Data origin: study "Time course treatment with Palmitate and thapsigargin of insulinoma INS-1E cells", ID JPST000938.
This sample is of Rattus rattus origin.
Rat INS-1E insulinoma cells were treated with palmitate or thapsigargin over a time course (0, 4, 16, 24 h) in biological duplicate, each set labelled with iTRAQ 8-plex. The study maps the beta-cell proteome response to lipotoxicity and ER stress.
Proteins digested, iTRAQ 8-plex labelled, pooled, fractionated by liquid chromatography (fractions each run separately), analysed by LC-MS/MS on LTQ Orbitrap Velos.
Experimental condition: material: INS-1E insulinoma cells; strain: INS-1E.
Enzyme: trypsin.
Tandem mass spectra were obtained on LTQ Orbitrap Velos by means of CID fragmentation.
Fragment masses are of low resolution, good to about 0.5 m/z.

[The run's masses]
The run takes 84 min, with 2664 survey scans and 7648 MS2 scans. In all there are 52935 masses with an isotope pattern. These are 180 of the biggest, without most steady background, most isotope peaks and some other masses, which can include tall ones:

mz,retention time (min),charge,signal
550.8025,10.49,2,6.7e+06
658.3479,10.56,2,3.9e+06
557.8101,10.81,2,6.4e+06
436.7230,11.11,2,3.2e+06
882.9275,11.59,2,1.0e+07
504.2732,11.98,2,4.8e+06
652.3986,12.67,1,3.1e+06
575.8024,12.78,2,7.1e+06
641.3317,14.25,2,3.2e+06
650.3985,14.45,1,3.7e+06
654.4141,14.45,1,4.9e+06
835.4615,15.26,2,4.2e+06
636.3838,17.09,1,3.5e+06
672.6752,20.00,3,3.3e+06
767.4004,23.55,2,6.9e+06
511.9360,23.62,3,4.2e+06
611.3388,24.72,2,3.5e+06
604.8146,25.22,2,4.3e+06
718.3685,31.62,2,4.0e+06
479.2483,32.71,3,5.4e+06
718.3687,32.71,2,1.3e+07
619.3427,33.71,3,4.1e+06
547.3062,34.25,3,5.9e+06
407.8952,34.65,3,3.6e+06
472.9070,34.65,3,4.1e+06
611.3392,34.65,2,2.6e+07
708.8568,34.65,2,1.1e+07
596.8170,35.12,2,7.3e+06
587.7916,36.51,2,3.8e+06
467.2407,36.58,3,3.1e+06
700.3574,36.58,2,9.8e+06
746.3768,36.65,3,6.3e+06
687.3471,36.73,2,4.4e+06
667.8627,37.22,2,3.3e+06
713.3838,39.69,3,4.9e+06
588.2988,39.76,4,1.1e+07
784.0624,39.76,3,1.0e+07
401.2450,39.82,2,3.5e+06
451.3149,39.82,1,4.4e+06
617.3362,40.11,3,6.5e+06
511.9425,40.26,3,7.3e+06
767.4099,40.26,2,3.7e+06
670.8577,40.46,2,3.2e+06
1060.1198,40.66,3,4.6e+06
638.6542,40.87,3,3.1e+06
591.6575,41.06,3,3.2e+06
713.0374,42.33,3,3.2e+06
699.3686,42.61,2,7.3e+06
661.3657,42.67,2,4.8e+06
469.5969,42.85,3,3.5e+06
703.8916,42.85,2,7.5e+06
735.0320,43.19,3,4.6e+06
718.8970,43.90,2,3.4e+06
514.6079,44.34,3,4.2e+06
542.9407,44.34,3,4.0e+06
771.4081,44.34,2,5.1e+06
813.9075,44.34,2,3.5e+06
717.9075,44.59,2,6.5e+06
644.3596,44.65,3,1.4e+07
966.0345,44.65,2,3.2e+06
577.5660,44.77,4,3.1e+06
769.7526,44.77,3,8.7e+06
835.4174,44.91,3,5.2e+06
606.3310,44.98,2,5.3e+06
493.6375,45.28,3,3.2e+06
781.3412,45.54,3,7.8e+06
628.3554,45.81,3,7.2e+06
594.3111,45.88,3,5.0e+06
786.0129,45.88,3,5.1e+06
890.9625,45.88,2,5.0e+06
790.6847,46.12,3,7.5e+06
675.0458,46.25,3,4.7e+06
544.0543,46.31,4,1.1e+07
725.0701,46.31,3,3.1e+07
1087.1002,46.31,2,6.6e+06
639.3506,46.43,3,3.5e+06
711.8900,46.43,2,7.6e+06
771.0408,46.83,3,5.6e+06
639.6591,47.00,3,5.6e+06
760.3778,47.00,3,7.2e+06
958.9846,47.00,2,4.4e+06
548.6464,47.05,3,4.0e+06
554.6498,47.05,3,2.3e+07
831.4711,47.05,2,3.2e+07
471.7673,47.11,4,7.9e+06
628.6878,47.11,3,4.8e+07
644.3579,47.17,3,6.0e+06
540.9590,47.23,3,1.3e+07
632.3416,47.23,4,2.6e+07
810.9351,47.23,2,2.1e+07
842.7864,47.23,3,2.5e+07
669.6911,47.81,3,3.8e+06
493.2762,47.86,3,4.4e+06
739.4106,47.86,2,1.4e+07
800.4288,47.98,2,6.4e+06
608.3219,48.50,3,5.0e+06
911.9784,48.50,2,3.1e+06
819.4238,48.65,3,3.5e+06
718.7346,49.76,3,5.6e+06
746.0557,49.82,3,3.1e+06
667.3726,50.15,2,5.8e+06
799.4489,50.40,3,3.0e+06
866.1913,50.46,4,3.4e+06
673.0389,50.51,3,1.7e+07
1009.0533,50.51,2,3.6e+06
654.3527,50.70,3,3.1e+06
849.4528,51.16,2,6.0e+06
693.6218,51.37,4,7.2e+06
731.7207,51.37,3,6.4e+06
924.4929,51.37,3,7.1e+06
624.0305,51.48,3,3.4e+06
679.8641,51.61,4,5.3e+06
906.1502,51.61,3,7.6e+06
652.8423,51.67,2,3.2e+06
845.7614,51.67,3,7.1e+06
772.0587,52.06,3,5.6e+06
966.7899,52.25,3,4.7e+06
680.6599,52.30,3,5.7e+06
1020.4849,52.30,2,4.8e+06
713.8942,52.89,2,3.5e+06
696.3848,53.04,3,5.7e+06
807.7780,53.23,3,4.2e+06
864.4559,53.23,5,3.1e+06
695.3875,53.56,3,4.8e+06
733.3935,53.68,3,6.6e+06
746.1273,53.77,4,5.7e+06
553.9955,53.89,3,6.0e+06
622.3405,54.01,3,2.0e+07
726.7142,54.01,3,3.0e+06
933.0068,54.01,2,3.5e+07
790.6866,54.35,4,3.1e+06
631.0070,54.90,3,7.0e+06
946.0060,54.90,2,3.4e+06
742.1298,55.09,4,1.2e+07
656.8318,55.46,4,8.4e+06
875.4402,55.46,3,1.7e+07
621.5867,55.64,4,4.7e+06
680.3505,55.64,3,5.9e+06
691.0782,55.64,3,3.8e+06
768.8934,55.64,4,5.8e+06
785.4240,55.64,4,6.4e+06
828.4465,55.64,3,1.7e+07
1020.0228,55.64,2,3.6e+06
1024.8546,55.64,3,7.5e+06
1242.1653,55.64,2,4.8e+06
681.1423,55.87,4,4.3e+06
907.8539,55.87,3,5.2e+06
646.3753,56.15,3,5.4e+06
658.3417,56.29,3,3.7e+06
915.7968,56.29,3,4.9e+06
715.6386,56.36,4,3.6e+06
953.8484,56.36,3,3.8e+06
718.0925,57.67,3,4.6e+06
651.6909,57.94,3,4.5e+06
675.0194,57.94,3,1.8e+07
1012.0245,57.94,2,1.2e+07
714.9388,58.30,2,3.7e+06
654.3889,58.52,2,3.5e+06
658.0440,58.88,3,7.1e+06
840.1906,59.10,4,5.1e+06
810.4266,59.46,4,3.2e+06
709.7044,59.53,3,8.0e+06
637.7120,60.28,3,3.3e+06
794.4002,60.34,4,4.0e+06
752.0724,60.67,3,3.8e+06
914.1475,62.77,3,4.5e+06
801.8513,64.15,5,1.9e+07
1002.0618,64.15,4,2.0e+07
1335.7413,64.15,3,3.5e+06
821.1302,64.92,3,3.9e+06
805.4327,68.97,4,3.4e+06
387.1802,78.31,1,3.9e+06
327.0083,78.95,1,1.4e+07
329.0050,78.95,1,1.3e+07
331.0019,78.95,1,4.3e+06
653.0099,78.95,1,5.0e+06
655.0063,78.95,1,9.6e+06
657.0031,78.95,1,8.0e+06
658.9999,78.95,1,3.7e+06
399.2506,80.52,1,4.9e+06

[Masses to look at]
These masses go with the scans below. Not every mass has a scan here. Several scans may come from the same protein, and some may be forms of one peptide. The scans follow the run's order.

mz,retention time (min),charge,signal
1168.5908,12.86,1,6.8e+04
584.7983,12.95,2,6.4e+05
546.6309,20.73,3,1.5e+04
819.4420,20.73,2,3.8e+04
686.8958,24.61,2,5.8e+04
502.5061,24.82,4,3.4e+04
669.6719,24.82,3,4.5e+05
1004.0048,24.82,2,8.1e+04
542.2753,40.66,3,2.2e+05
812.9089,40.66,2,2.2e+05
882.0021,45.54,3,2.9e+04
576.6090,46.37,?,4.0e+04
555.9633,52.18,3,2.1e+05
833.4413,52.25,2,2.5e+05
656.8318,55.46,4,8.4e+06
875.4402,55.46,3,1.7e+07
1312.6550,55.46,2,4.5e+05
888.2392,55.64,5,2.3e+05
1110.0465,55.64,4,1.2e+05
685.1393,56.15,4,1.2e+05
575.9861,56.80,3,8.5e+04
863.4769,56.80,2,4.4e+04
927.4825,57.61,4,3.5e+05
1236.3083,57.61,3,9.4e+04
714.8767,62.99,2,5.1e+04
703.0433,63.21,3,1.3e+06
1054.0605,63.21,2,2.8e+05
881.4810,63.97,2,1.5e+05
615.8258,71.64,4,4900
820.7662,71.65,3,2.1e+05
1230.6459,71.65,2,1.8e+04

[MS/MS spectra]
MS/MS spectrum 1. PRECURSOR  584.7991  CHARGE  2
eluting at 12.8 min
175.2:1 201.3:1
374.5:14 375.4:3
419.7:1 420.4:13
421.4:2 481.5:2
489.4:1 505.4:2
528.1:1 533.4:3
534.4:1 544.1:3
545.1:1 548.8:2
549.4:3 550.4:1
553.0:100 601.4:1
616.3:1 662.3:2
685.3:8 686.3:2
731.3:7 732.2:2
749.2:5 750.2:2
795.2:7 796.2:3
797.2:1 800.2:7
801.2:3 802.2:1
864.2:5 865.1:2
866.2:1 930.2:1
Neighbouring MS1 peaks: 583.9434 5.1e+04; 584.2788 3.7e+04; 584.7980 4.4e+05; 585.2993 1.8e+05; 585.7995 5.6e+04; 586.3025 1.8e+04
Identified fragments: 374.5 is y3 +AQR, 420.4 is b1 +[iTRAQ8plex]-D, 533.4 is b2 +I, 795.2 is b4 +M[Oxidation]D, 731.3 is y6-H2O, 421.4 is b1 M+1, 534.4 is b2 M+1, 732.2 is y6-H2O M+1, 796.2 is b4 M+1
Rank 1: [iTRAQ8plex]-DIM[Oxidation]DAQR
Conf.: near certain, 99%
Source protein: Signal recognition particle receptor subunit alpha (Srpra, Q3KRC3, Rattus norvegicus)

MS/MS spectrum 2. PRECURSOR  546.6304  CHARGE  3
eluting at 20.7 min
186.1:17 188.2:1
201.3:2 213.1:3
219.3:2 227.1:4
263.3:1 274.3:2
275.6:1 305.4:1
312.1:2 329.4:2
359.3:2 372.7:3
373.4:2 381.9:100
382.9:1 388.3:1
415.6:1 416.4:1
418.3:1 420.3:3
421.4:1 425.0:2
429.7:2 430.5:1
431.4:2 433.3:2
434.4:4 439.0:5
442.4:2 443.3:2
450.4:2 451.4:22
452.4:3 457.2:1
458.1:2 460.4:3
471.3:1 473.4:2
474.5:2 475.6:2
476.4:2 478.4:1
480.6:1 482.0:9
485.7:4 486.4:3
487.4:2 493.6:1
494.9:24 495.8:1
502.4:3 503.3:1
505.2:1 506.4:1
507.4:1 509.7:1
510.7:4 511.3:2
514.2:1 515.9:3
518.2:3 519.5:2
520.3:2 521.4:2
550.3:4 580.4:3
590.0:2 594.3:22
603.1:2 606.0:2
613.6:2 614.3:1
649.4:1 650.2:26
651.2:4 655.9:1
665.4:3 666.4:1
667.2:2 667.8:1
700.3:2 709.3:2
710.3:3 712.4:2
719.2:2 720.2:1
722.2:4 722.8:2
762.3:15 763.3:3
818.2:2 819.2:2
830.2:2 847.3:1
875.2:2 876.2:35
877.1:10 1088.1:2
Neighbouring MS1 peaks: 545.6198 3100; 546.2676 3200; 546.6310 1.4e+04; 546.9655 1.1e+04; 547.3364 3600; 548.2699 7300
Identified fragments: 451.4 is y1 +K[iTRAQ8plex], 550.3 is y2 +V, 665.4 is y3 +D, 762.3 is y4 +P, 381.9 is y4++, 494.9 is y6++ +PE, 650.2 is b3 +[iTRAQ8plex]-ESE, 876.2 is b5 +PE, 594.3 is b8++ +PDV, 372.7 is y4-H2O++, 429.7 is b5-H2O++, 452.4 is y1 M+1, 651.2 is b3 M+1, 666.4 is y3 M+1, 763.3 is y4 M+1, 877.1 is b5 M+1
Rank 1: [iTRAQ8plex]-ESEPEPDVK[iTRAQ8plex]
Conf.: near certain, 98%
Source protein: A-kinase anchor protein 10, mitochondrial (Akap10, A0A8I6ABZ8, Rattus norvegicus)

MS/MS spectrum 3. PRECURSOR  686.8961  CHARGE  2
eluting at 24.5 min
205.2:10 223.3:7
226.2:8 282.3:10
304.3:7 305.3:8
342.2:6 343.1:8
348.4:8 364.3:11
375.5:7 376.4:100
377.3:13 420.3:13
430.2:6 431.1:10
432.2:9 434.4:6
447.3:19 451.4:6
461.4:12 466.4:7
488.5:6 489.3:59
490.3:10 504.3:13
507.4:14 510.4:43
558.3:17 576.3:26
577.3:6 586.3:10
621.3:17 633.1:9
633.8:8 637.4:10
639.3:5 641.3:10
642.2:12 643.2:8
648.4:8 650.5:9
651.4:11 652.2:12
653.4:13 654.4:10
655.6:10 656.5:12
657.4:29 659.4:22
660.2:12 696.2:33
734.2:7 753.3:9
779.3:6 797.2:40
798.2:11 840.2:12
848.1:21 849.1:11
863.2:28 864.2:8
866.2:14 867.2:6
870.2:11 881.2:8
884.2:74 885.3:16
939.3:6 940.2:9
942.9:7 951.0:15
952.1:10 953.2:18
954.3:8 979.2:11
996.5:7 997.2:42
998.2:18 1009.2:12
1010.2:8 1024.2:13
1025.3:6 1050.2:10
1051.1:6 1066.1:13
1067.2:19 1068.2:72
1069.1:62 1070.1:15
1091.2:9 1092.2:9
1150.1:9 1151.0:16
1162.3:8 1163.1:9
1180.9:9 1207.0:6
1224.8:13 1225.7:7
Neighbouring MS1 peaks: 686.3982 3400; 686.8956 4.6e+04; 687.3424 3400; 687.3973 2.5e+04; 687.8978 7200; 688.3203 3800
Identified fragments: -
Rank 1: none found

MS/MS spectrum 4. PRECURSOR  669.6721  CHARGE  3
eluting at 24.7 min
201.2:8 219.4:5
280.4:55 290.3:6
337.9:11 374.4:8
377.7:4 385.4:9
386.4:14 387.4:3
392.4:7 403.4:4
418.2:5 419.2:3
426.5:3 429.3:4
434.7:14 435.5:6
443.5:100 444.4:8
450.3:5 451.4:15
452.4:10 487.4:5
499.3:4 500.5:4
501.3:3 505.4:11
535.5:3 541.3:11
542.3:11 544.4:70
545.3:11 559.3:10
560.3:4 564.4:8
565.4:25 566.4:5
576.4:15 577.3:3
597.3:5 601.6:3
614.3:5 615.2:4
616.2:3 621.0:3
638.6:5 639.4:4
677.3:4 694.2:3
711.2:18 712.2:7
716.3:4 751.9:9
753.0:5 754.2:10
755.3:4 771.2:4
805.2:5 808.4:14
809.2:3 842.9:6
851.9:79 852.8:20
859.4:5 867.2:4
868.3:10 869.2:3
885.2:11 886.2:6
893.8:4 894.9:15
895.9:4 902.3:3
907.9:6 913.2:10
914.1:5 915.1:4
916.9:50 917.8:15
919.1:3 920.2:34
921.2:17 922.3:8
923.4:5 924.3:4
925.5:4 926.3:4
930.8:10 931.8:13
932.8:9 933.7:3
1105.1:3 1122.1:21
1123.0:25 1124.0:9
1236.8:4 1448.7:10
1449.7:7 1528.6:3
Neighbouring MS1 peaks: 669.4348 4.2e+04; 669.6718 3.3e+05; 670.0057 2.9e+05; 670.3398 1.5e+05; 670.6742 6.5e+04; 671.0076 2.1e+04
Identified fragments: 559.3 is y4, 280.4 is y4++, 337.9 is y5++ +D, 771.2 is y6 +P, 386.4 is y6++, 885.2 is y7 +N, 443.5 is y7++, 544.4 is y9++ +SD, 601.6 is y10++ +D, 751.9 is y13++ +ATQ, 808.4 is y14++ +L, 505.4 is b2 +[iTRAQ8plex]-SL, 576.4 is b3 +A, 677.3 is b4 +T, 805.2 is b5 +Q, 920.2 is b6 +D, 1448.7 is b11, 859.4 is b13++ +LR, 916.9 is b14++ +D, 541.3 is y4-H2O, 542.3 is y4-NH3, 754.2 is y6-NH3, 868.3 is y7-NH3, 902.3 is b6-H2O, 434.7 is y7-NH3++ or y7-H2O++, 560.3 is y4 M+1, 577.3 is b3 M+1, 755.3 is y6-NH3 M+1, 869.2 is y7-NH3 M+1, 886.2 is y7 M+1, 921.2 is b6 M+1, 1449.7 is b11 M+1
Rank 1: [iTRAQ8plex]-SLATQDSDNPDLRDR
Conf.: near certain, 99%
Source protein: AP-1 complex subunit beta-1 (Ap1b1, P52303, Rattus norvegicus) (or a close relative)

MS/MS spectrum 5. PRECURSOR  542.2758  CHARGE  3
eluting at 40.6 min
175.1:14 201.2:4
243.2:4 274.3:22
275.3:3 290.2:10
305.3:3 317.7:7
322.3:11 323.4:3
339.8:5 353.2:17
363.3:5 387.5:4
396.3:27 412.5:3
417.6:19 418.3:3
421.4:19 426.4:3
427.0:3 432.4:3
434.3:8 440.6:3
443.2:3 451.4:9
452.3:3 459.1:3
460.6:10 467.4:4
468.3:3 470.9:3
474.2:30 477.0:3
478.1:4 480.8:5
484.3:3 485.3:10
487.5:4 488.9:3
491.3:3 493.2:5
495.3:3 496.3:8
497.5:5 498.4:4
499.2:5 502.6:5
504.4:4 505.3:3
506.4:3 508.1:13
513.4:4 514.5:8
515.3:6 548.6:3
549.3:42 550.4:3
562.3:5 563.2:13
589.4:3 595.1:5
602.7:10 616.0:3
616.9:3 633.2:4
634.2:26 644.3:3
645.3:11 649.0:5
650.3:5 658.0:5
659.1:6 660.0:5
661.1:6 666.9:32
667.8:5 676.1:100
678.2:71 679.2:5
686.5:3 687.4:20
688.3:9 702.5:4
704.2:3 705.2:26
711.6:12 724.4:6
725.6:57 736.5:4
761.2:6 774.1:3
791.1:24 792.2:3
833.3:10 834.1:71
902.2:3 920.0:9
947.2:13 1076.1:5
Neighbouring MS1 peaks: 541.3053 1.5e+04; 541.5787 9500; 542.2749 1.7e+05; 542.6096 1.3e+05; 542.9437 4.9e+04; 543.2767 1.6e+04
Identified fragments: 175.1 is y1 +R, 549.3 is y4 +QM[Oxidation]V, 678.2 is y5 +E, 791.1 is y6 +I, 396.3 is y6++, 460.6 is y7++ +E, 563.2 is b2 +[iTRAQ8plex]-EE, 634.2 is b3 +A, 705.2 is b4 +A, 353.2 is b4++, 834.1 is b5 +E, 417.6 is b5++, 947.2 is b6 +I, 474.2 is b6++, 602.7 is b8++ +EQ, 676.1 is b9++ +M[Oxidation], 725.6 is b10++ +V, 550.4 is y4 M+1, 679.2 is y5 M+1, 792.2 is y6 M+1
Rank 1: [iTRAQ8plex]-EEAAEIEQM[Oxidation]VR
Conf.: near certain, 99%
Source protein: DNA polymerase lambda (Poll, Q5RKI3, Rattus norvegicus)

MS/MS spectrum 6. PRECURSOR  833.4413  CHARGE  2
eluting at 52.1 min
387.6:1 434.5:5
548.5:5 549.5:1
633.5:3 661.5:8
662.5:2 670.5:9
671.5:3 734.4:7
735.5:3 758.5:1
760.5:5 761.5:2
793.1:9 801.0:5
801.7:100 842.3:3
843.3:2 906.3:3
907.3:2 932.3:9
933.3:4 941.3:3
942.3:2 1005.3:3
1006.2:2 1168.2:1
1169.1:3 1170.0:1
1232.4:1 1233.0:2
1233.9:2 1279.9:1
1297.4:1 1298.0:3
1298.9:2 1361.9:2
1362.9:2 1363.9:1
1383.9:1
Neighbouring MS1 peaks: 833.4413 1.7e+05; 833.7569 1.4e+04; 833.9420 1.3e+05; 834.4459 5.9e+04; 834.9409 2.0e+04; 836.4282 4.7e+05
Identified fragments: 734.4 is y6, 434.5 is b1 +[iTRAQ8plex]-E, 548.5 is b2 +N, 661.5 is b3 +I, 760.5 is b4 +V, 932.3 is b6 +GD, 1361.9 is b10-NH3, 633.5 is a3, 549.5 is b2 M+1, 662.5 is b3 M+1, 735.5 is y6 M+1, 761.5 is b4 M+1, 933.3 is b6 M+1, 1362.9 is b10-NH3 M+1
Rank 1: [iTRAQ8plex]-ENIVGDAM[Oxidation]EVLR
Conf.: near certain, 99%
Source protein: Probable E3 ubiquitin-protein ligase HERC4 (Herc4, Q5PQN1, Rattus norvegicus)

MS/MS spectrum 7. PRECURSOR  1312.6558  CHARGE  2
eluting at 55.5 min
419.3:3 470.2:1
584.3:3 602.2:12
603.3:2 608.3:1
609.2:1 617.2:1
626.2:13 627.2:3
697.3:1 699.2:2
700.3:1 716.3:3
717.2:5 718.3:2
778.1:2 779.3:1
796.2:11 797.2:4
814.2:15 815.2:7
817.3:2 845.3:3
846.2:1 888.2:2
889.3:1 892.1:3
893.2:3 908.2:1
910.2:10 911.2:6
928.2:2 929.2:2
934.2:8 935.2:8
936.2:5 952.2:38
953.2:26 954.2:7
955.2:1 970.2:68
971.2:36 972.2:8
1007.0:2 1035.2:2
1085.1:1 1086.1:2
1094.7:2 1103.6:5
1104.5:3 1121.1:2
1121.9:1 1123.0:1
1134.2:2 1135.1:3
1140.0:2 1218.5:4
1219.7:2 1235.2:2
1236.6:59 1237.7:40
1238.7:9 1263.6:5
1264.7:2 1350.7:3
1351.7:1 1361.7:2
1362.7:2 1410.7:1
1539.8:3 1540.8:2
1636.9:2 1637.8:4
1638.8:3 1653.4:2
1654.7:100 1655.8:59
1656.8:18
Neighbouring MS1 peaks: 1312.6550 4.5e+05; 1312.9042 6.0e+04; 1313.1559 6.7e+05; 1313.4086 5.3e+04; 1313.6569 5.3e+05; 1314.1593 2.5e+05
Identified fragments: 602.2 is y6, 717.2 is y7 +D, 1103.6 is y20++, 419.3 is b1 +[iTRAQ8plex]-N, 1263.6 is b9, 1410.7 is b10 +F, 1539.8 is b11 +E, 1654.7 is b12 +D, 584.3 is y6-H2O, 1637.8 is b12-NH3, 603.3 is y6 M+1, 718.3 is y7 M+1, 1264.7 is b9 M+1, 1540.8 is b11 M+1, 1638.8 is b12-NH3 M+1, 1655.8 is b12 M+1
Rank 1: [iTRAQ8plex]-NPPGFAFVEFEDPRDAADAVR
Conf.: near certain, 99%
Source protein: Serine/arginine-rich splicing factor 3 (Srsf3, Q0ZFS8, Rattus norvegicus)

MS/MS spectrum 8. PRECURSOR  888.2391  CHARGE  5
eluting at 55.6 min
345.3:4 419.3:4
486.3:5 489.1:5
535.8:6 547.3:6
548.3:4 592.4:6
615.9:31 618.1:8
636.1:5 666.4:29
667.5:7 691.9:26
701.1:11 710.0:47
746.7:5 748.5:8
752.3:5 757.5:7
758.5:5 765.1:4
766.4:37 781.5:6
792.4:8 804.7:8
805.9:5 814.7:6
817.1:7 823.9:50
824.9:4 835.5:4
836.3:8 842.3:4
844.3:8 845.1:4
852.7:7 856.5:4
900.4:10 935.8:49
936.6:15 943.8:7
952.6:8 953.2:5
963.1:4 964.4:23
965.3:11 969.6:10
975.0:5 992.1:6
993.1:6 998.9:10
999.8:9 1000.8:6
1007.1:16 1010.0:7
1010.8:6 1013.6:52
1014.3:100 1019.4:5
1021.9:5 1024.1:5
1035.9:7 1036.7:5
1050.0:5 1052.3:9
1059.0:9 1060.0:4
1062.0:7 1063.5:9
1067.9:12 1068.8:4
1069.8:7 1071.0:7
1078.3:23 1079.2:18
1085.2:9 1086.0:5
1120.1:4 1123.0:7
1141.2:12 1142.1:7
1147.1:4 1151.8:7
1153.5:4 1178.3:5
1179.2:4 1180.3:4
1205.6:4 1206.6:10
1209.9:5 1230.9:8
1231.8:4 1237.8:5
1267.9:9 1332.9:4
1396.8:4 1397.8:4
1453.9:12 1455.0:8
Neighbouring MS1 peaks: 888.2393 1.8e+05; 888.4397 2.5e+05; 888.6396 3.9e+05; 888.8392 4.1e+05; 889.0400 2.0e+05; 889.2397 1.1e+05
Identified fragments: 345.3 is y3 +LGR, 1230.9 is y8, 615.9 is y8++, 666.4 is y9++ +T, 710.0 is y10++ +S, 766.4 is y11++ +L, 823.9 is y12++ +D, 1067.9 is y16++, 804.7 is y18+++ +EM[Oxidation], 547.3 is b2 +[iTRAQ8plex]-LE, 836.3 is b11++, 900.4 is b12++ +E, 935.8 is b13++ +A, 964.4 is b14++ +G, 1014.3 is b15++ +V, 1078.3 is b16++ +E, 1453.9 is b22++ or y23-NH3++, 1231.8 is y8 M+1
Rank 1: [iTRAQ8plex]-LEYC[Carbamidomethyl]EALAM[Oxidation]LREAGVEM[Oxidation]DDEEDLSTPNEK[iTRAQ8plex]LLGR
Conf.: near certain, 99%
Source protein: Aspartate--tRNA ligase, cytoplasmic (Dars1, P15178, Rattus norvegicus)

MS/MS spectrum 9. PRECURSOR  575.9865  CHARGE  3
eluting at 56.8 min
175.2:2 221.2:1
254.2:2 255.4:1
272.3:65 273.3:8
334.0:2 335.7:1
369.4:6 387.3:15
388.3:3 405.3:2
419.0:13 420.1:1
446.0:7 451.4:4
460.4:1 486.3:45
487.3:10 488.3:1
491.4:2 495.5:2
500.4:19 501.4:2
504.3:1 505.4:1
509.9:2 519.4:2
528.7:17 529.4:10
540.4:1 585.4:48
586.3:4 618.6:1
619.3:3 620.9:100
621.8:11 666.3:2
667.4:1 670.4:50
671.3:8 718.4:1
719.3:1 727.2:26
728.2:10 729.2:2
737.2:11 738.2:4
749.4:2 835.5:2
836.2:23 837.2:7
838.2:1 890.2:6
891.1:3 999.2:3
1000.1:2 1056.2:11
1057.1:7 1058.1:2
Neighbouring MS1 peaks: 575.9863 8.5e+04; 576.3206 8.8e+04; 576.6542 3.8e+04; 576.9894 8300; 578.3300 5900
Identified fragments: 272.3 is y2 +PR, 387.3 is y3 +D, 486.3 is y4 +V, 727.2 is y7 +GIA, 890.2 is y8 +Y, 446.0 is y8++, 666.3 is b3 +[iTRAQ8plex]-DVF, 737.2 is b4 +A, 836.2 is b5 +V, 500.4 is b6++ +Y, 528.7 is b7++ +G, 585.4 is b8++ +I, 620.9 is b9++ +A, 670.4 is b10++ or y6, 388.3 is y3 M+1, 487.3 is y4 M+1, 667.4 is b3 M+1, 728.2 is y7 M+1, 738.2 is b4 M+1, 837.2 is b5 M+1, 891.1 is y8 M+1
Rank 1: [iTRAQ8plex]-DVFAVYGIAVDPR
Conf.: near certain, 99%
Source protein: DNA-directed RNA polymerase I subunit RPA1 (Polr1a, O54889, Rattus norvegicus)

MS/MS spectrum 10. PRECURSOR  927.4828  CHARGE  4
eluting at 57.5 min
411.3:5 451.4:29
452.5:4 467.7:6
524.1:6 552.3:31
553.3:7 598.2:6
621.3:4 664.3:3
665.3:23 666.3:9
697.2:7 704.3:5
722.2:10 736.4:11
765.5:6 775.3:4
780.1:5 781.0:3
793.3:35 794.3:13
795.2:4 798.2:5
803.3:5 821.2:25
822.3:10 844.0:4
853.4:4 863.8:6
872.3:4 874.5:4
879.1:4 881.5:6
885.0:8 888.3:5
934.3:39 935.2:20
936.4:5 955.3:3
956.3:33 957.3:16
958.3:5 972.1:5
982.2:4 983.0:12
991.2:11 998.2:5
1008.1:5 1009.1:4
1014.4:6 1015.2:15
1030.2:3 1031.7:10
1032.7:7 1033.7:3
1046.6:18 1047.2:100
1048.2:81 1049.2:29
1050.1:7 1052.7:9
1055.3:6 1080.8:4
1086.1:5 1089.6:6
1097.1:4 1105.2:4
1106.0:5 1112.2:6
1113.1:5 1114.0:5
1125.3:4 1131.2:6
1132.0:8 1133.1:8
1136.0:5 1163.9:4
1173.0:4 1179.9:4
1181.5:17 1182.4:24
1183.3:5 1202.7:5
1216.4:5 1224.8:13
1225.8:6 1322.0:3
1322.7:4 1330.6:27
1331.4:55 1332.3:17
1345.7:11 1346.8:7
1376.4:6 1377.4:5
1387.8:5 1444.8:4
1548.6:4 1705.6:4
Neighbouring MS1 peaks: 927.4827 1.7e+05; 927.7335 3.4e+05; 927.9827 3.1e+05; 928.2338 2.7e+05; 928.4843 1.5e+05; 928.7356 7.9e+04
Identified fragments: 451.4 is y1 +K[iTRAQ8plex], 552.3 is y2 +T, 665.3 is y3 +L, 736.4 is y4 +A, 793.3 is y5 +G, 956.3 is y6 +Y, 1133.1 is y19++, 1181.5 is y20++ +P, 621.3 is b3 +[iTRAQ8plex]-DSN, 722.2 is b4 +T, 821.2 is b5 +V, 934.3 is b6 +L, 1047.2 is b7 +L, 1345.7 is b10 +PSN, 1224.8 is b21++, 775.3 is y5-H2O, 704.3 is b4-H2O, 803.3 is b5-H2O, 1031.7 is y17++ or b17-NH3++, 1330.6 is y10 or y23++, 452.5 is y1 M+1, 553.3 is y2 M+1, 666.3 is y3 M+1, 794.3 is y5 M+1, 822.3 is b5 M+1, 935.2 is b6 M+1, 957.3 is y6 M+1, 1048.2 is b7 M+1, 1346.8 is b10 M+1
Rank 1: [iTRAQ8plex]-DSNTVLLPSNPSDVTSM[Oxidation]VAQAM[Oxidation]GVYGALTK[iTRAQ8plex]
Conf.: near certain, 99%
Source protein: Stomatin-like protein 2, mitochondrial (Stoml2, Q4FZT0, Rattus norvegicus)

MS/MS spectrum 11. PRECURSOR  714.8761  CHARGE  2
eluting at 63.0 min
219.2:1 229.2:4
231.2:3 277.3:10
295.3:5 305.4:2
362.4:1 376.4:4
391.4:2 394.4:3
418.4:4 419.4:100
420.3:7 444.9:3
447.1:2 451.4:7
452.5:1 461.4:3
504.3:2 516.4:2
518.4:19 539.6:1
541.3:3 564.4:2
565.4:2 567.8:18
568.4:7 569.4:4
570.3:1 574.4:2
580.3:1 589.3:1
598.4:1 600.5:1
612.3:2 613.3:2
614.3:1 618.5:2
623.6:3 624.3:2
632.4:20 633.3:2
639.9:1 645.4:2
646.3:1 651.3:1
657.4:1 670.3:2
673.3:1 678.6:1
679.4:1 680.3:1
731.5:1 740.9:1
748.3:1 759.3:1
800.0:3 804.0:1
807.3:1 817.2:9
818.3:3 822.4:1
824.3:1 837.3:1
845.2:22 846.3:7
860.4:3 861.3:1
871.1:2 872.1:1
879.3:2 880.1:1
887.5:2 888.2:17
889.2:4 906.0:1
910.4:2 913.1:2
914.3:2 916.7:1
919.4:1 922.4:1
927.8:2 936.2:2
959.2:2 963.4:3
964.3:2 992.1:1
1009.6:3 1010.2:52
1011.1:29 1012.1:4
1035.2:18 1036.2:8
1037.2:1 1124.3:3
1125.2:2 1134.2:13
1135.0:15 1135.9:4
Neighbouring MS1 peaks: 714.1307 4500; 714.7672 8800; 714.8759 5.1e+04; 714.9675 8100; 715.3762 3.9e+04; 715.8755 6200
Identified fragments: 612.3 is y5, 1010.2 is y9, 419.4 is b1 +[iTRAQ8plex]-N, 817.2 is b5, 888.2 is b6 +A, 1035.2 is b7 +F, 1134.2 is b8 +V, 860.4 is a6, 420.3 is b1 M+1, 818.3 is b5 M+1, 889.2 is b6 M+1, 1011.1 is y9 M+1, 1036.2 is b7 M+1
Rank 1: [iTRAQ8plex]-NPPGFAFVEF
Conf.: near certain, 99%
Source protein: Serine/arginine-rich splicing factor 3 (Srsf3, Q0ZFS8, Rattus norvegicus)

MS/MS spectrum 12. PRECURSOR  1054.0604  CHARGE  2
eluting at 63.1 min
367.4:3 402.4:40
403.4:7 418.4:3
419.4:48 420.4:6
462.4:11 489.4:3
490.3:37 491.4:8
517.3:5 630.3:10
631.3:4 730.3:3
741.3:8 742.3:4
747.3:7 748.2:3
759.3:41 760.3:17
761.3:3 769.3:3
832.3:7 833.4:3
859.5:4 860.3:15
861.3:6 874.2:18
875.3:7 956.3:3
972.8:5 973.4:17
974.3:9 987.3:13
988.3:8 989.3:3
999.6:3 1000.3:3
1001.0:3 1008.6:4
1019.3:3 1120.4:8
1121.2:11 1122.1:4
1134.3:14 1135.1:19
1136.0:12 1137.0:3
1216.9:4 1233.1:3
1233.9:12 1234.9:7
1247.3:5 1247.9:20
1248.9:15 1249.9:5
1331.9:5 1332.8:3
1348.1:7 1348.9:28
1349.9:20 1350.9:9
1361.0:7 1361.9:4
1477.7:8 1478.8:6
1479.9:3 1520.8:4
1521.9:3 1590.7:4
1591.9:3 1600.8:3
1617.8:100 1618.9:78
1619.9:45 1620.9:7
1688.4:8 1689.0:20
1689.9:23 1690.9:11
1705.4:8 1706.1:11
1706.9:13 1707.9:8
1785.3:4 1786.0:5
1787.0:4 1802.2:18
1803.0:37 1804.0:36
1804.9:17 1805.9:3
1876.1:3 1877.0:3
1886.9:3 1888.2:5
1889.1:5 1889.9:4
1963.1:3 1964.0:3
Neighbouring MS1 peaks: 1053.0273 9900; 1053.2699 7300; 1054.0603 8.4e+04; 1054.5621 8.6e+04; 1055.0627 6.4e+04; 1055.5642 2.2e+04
Identified fragments: 402.4 is y4, 517.3 is y5 +D, 630.3 is y6 +I, 759.3 is y7 +E, 874.2 is y8 +D, 987.3 is y9 +I, 1247.9 is y11 +LF, 1520.8 is y13 +C[Carbamidomethyl]I, 1617.8 is y14 +P, 1689.0 is y15 +A, 419.4 is b1 +[iTRAQ8plex]-N, 490.3 is b2 +A, 747.3 is b4 +PC[Carbamidomethyl], 860.3 is b5 +I, 973.4 is b6 +L, 1233.9 is b8 +FI, 1348.9 is b9 +D, 1477.7 is b10 +E, 1590.7 is b11 +I, 1706.1 is b12 +D, 1876.1 is b14 +AV, 741.3 is y7-H2O, 1600.8 is y14-NH3, 730.3 is b4-NH3, 462.4 is a2, 403.4 is y4 M+1, 420.4 is b1 M+1, 491.4 is b2 M+1, 631.3 is y6 M+1, 748.2 is b4 M+1, 760.3 is y7 M+1, 861.3 is b5 M+1, 875.3 is y8 M+1, 974.3 is b6 M+1, 988.3 is y9 M+1, 1234.9 is b8 M+1, 1248.9 is y11 M+1, 1349.9 is b9 M+1, 1478.8 is b10 M+1, 1521.9 is y13 M+1, 1591.9 is b11 M+1, 1618.9 is y14 M+1, 1689.9 is y15 M+1, 1706.9 is b12 M+1, 1877.0 is b14 M+1
Rank 1: [iTRAQ8plex]-NAPC[Carbamidomethyl]ILFIDEIDAVGR
Conf.: near certain, 98%
Source protein: AFG3 like matrix AAA peptidase subunit 2 (Afg3l2, F1LN92, Rattus norvegicus)

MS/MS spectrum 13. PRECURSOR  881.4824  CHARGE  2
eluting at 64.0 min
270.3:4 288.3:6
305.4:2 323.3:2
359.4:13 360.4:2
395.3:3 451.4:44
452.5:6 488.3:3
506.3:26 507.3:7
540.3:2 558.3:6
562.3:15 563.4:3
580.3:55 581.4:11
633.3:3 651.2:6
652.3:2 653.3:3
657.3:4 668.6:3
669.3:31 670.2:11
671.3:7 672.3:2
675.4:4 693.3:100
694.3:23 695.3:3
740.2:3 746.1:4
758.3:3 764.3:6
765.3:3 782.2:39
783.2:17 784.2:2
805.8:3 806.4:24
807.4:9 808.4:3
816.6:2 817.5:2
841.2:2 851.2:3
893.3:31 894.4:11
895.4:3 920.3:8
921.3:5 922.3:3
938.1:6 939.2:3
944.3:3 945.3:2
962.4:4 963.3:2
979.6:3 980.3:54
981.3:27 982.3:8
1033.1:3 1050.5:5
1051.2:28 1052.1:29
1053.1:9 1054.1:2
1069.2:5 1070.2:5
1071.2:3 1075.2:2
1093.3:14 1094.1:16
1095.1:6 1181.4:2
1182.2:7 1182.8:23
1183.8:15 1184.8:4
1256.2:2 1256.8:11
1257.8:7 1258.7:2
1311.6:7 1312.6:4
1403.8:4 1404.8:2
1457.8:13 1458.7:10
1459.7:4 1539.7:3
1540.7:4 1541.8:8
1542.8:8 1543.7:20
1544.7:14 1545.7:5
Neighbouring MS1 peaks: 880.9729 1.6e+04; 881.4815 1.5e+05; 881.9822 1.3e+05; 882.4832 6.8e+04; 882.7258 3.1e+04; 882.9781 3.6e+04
Identified fragments: 451.4 is y1 +K[iTRAQ8plex], 580.3 is y2 +E, 693.3 is y3 +L, 806.4 is y4 +L, 893.3 is y5 +S, 980.3 is y6 +S, 1256.8 is y8 +YI, 1403.8 is y9 +F, 288.3 is b3 +[Acetyl]-STG, 359.4 is b4 +A, 506.3 is b5 +F, 669.3 is b6 +Y, 782.2 is b7 +I, 1311.6 is b12, 562.3 is y2-H2O, 675.4 is y3-H2O, 1457.8 is y10-NH3, 488.3 is b5-H2O, 651.2 is b6-H2O, 764.3 is b7-H2O, 360.4 is b4 M+1, 452.5 is y1 M+1, 507.3 is b5 M+1, 581.4 is y2 M+1, 652.3 is b6-H2O M+1, 670.2 is b6 M+1, 694.3 is y3 M+1, 765.3 is b7-H2O M+1, 783.2 is b7 M+1, 807.4 is y4 M+1, 894.4 is y5 M+1, 981.3 is y6 M+1, 1257.8 is y8 M+1, 1312.6 is b12 M+1, 1404.8 is y9 M+1, 1458.7 is y10-NH3 M+1
Rank 1: [Acetyl]-STGAFYISSLLEK[iTRAQ8plex]
Conf.: near certain, 99%
Source protein: Cullin-associated NEDD8-dissociated protein 2 (Cand2, Q9R0L4, Rattus norvegicus)

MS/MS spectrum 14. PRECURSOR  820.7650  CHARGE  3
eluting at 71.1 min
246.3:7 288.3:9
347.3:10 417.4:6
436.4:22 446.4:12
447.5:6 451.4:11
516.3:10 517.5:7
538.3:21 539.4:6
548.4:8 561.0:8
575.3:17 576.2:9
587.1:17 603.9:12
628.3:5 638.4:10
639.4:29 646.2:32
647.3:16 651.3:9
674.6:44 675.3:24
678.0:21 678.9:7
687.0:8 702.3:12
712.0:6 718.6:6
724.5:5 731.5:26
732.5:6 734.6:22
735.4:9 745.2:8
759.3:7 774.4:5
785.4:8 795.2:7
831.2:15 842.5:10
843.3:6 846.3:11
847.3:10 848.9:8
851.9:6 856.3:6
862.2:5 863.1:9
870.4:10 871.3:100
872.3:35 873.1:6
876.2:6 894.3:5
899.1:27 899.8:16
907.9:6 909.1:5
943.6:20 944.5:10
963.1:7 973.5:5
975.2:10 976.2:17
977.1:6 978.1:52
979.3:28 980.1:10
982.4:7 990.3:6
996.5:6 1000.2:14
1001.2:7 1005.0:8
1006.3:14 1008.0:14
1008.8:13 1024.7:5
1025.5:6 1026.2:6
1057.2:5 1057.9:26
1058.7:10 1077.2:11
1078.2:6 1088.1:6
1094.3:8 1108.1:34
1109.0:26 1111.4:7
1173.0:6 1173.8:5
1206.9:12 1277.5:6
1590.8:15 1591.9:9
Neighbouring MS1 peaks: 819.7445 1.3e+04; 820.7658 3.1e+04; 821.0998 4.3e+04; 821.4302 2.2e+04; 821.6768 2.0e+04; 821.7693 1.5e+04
Identified fragments: 246.3 is y2 +AR, 347.3 is y3 +T, 446.4 is y4 +V, 575.3 is y5 +E, 288.3 is y5++, 646.2 is y6 +A, 759.3 is y7 +L, 846.3 is y8 +S, 718.6 is y13++, 978.1 is y17++, 1025.5 is b6, 687.0 is b9++ +M[Oxidation]LS, 943.6 is b14++, 1008.0 is b15++ +E, 1057.9 is b16++ +V, 1108.1 is b17++ +T, 628.3 is y6-H2O, 678.0 is b9-H2O++, 734.6 is b10-H2O++, 842.5 is b12-H2O++, 899.1 is b13-H2O++, 647.3 is y6 M+1
Rank 1: [iTRAQ8plex]-TVEEVYM[Oxidation]LSIESLAEVTAR
Conf.: very likely, 90%
Source protein: Family with sequence similarity 114, member A1 (Fam114a1, A0A8I5ZXD6, Rattus norvegicus)

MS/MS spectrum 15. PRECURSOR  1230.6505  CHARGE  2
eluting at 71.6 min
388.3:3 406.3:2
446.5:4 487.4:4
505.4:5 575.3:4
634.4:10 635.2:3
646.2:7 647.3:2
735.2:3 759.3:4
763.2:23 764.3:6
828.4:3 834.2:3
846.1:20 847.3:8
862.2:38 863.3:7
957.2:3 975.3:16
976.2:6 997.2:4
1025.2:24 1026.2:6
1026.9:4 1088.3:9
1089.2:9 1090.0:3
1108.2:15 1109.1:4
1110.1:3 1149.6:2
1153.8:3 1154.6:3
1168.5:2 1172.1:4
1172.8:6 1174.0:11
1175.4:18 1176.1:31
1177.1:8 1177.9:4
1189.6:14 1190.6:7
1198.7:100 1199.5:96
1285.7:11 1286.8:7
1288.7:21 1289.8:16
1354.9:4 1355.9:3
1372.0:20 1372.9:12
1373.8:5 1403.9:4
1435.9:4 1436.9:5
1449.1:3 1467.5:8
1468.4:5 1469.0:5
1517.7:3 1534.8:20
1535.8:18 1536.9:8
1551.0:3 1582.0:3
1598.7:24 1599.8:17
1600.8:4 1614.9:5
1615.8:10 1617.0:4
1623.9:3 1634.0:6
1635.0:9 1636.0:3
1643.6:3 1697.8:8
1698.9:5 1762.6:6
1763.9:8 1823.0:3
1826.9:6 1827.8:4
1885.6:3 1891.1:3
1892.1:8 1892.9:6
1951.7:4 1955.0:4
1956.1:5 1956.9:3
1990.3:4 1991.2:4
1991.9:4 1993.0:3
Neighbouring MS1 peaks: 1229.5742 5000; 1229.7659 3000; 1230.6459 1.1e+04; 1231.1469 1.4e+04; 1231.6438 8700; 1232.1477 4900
The same neutral mass as scan 14, in a different charge state and at about the same time. Recurring here: scan 14's b6, y5, y6, y7 and y8.
Identified fragments: 575.3 is y5, 646.2 is y6 +A, 759.3 is y7 +L, 846.1 is y8 +S, 975.3 is y9 +E, 1088.3 is y10 +I, 1175.4 is y11 +S, 1288.7 is y12 +L, 1598.7 is y14 +YM[Oxidation], 1697.8 is y15 +V, 1826.9 is y16 +E, 634.4 is b3 +[iTRAQ8plex]-TVE, 763.2 is b4 +E, 862.2 is b5 +V, 1025.2 is b6 +Y, 1285.7 is b8 +M[Oxidation]L, 1885.6 is b14, 828.4 is y8-H2O, 957.2 is y9-H2O, 1467.5 is b10-H2O, 735.2 is a4, 834.2 is a5, 997.2 is a6, 635.2 is b3 M+1, 647.3 is y6 M+1, 764.3 is b4 M+1, 847.3 is y8 M+1, 863.3 is b5 M+1, 976.2 is y9 M+1, 1026.2 is b6 M+1, 1286.8 is b8 M+1, 1289.8 is y12 M+1, 1468.4 is b10-H2O M+1, 1599.8 is y14 M+1, 1698.9 is y15 M+1, 1827.8 is y16 M+1
Rank 1: [iTRAQ8plex]-TVEEVYM[Oxidation]LSIESLAEVTAR
Conf.: very likely, 90%
Source protein: Family with sequence similarity 114, member A1 (Fam114a1, A0A8I5ZXD6, Rattus norvegicus)

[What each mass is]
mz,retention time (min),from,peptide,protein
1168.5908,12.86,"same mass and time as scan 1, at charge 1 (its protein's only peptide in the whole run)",[iTRAQ8plex]-DIM[Oxidation]DAQR,Srpra (rests on one peptide)
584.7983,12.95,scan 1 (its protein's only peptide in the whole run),[iTRAQ8plex]-DIM[Oxidation]DAQR,Srpra (rests on one peptide)
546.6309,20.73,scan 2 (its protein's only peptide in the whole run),[iTRAQ8plex]-ESEPEPDVK[iTRAQ8plex],Akap10 (rests on one peptide)
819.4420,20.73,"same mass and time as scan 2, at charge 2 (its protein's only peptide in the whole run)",[iTRAQ8plex]-ESEPEPDVK[iTRAQ8plex],Akap10 (rests on one peptide)
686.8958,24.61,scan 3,no label,-
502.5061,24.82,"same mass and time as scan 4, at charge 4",[iTRAQ8plex]-SLATQDSDNPDLRDR,Ap1b1 (or a close relative)
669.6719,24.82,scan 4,[iTRAQ8plex]-SLATQDSDNPDLRDR,Ap1b1 (or a close relative)
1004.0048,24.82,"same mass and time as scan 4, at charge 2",[iTRAQ8plex]-SLATQDSDNPDLRDR,Ap1b1 (or a close relative)
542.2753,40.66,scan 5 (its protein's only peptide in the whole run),[iTRAQ8plex]-EEAAEIEQM[Oxidation]VR,Poll (rests on one peptide)
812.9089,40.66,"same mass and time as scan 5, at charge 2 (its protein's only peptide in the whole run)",[iTRAQ8plex]-EEAAEIEQM[Oxidation]VR,Poll (rests on one peptide)
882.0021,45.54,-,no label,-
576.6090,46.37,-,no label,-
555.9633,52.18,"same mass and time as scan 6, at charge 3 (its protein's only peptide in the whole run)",[iTRAQ8plex]-ENIVGDAM[Oxidation]EVLR,Herc4 (rests on one peptide)
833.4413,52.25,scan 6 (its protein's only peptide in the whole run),[iTRAQ8plex]-ENIVGDAM[Oxidation]EVLR,Herc4 (rests on one peptide)
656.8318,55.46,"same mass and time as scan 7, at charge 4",[iTRAQ8plex]-NPPGFAFVEFEDPRDAADAVR,Srsf3
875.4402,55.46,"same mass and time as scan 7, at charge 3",[iTRAQ8plex]-NPPGFAFVEFEDPRDAADAVR,Srsf3
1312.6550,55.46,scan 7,[iTRAQ8plex]-NPPGFAFVEFEDPRDAADAVR,Srsf3
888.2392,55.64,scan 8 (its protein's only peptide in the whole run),[iTRAQ8plex]-LEYC[Carbamidomethyl]EALAM[Oxidation]LREAGVEM[Oxidation]DDEEDLSTPNEK[iTRAQ8plex]LLGR,Dars1 (rests on one peptide)
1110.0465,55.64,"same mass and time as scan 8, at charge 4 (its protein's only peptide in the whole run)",[iTRAQ8plex]-LEYC[Carbamidomethyl]EALAM[Oxidation]LREAGVEM[Oxidation]DDEEDLSTPNEK[iTRAQ8plex]LLGR,Dars1 (rests on one peptide)
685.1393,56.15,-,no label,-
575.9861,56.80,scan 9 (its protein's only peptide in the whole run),[iTRAQ8plex]-DVFAVYGIAVDPR,Polr1a (rests on one peptide)
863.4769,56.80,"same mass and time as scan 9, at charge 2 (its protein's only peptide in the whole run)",[iTRAQ8plex]-DVFAVYGIAVDPR,Polr1a (rests on one peptide)
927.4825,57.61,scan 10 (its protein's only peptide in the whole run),[iTRAQ8plex]-DSNTVLLPSNPSDVTSM[Oxidation]VAQAM[Oxidation]GVYGALTK[iTRAQ8plex],Stoml2 (rests on one peptide)
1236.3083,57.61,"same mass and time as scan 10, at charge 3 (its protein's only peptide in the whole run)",[iTRAQ8plex]-DSNTVLLPSNPSDVTSM[Oxidation]VAQAM[Oxidation]GVYGALTK[iTRAQ8plex],Stoml2 (rests on one peptide)
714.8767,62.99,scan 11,[iTRAQ8plex]-NPPGFAFVEF,Srsf3
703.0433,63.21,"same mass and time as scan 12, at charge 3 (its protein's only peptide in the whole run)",[iTRAQ8plex]-NAPC[Carbamidomethyl]ILFIDEIDAVGR,Afg3l2 (rests on one peptide)
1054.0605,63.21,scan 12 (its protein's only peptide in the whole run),[iTRAQ8plex]-NAPC[Carbamidomethyl]ILFIDEIDAVGR,Afg3l2 (rests on one peptide)
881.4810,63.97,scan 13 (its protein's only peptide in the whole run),[Acetyl]-STGAFYISSLLEK[iTRAQ8plex],Cand2 (rests on one peptide)
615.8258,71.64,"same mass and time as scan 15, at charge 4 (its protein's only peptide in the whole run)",[iTRAQ8plex]-TVEEVYM[Oxidation]LSIESLAEVTAR,Fam114a1 (rests on one peptide)
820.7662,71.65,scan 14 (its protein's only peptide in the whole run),[iTRAQ8plex]-TVEEVYM[Oxidation]LSIESLAEVTAR,Fam114a1 (rests on one peptide)
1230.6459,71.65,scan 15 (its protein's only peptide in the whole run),[iTRAQ8plex]-TVEEVYM[Oxidation]LSIESLAEVTAR,Fam114a1 (rests on one peptide)

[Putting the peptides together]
- Scans 7 and 11: 2 peptides of Serine/arginine-rich splicing factor 3 (Srsf3, Q0ZFS8, Rattus norvegicus). These scans cover residues 44-64 of its 164 residues.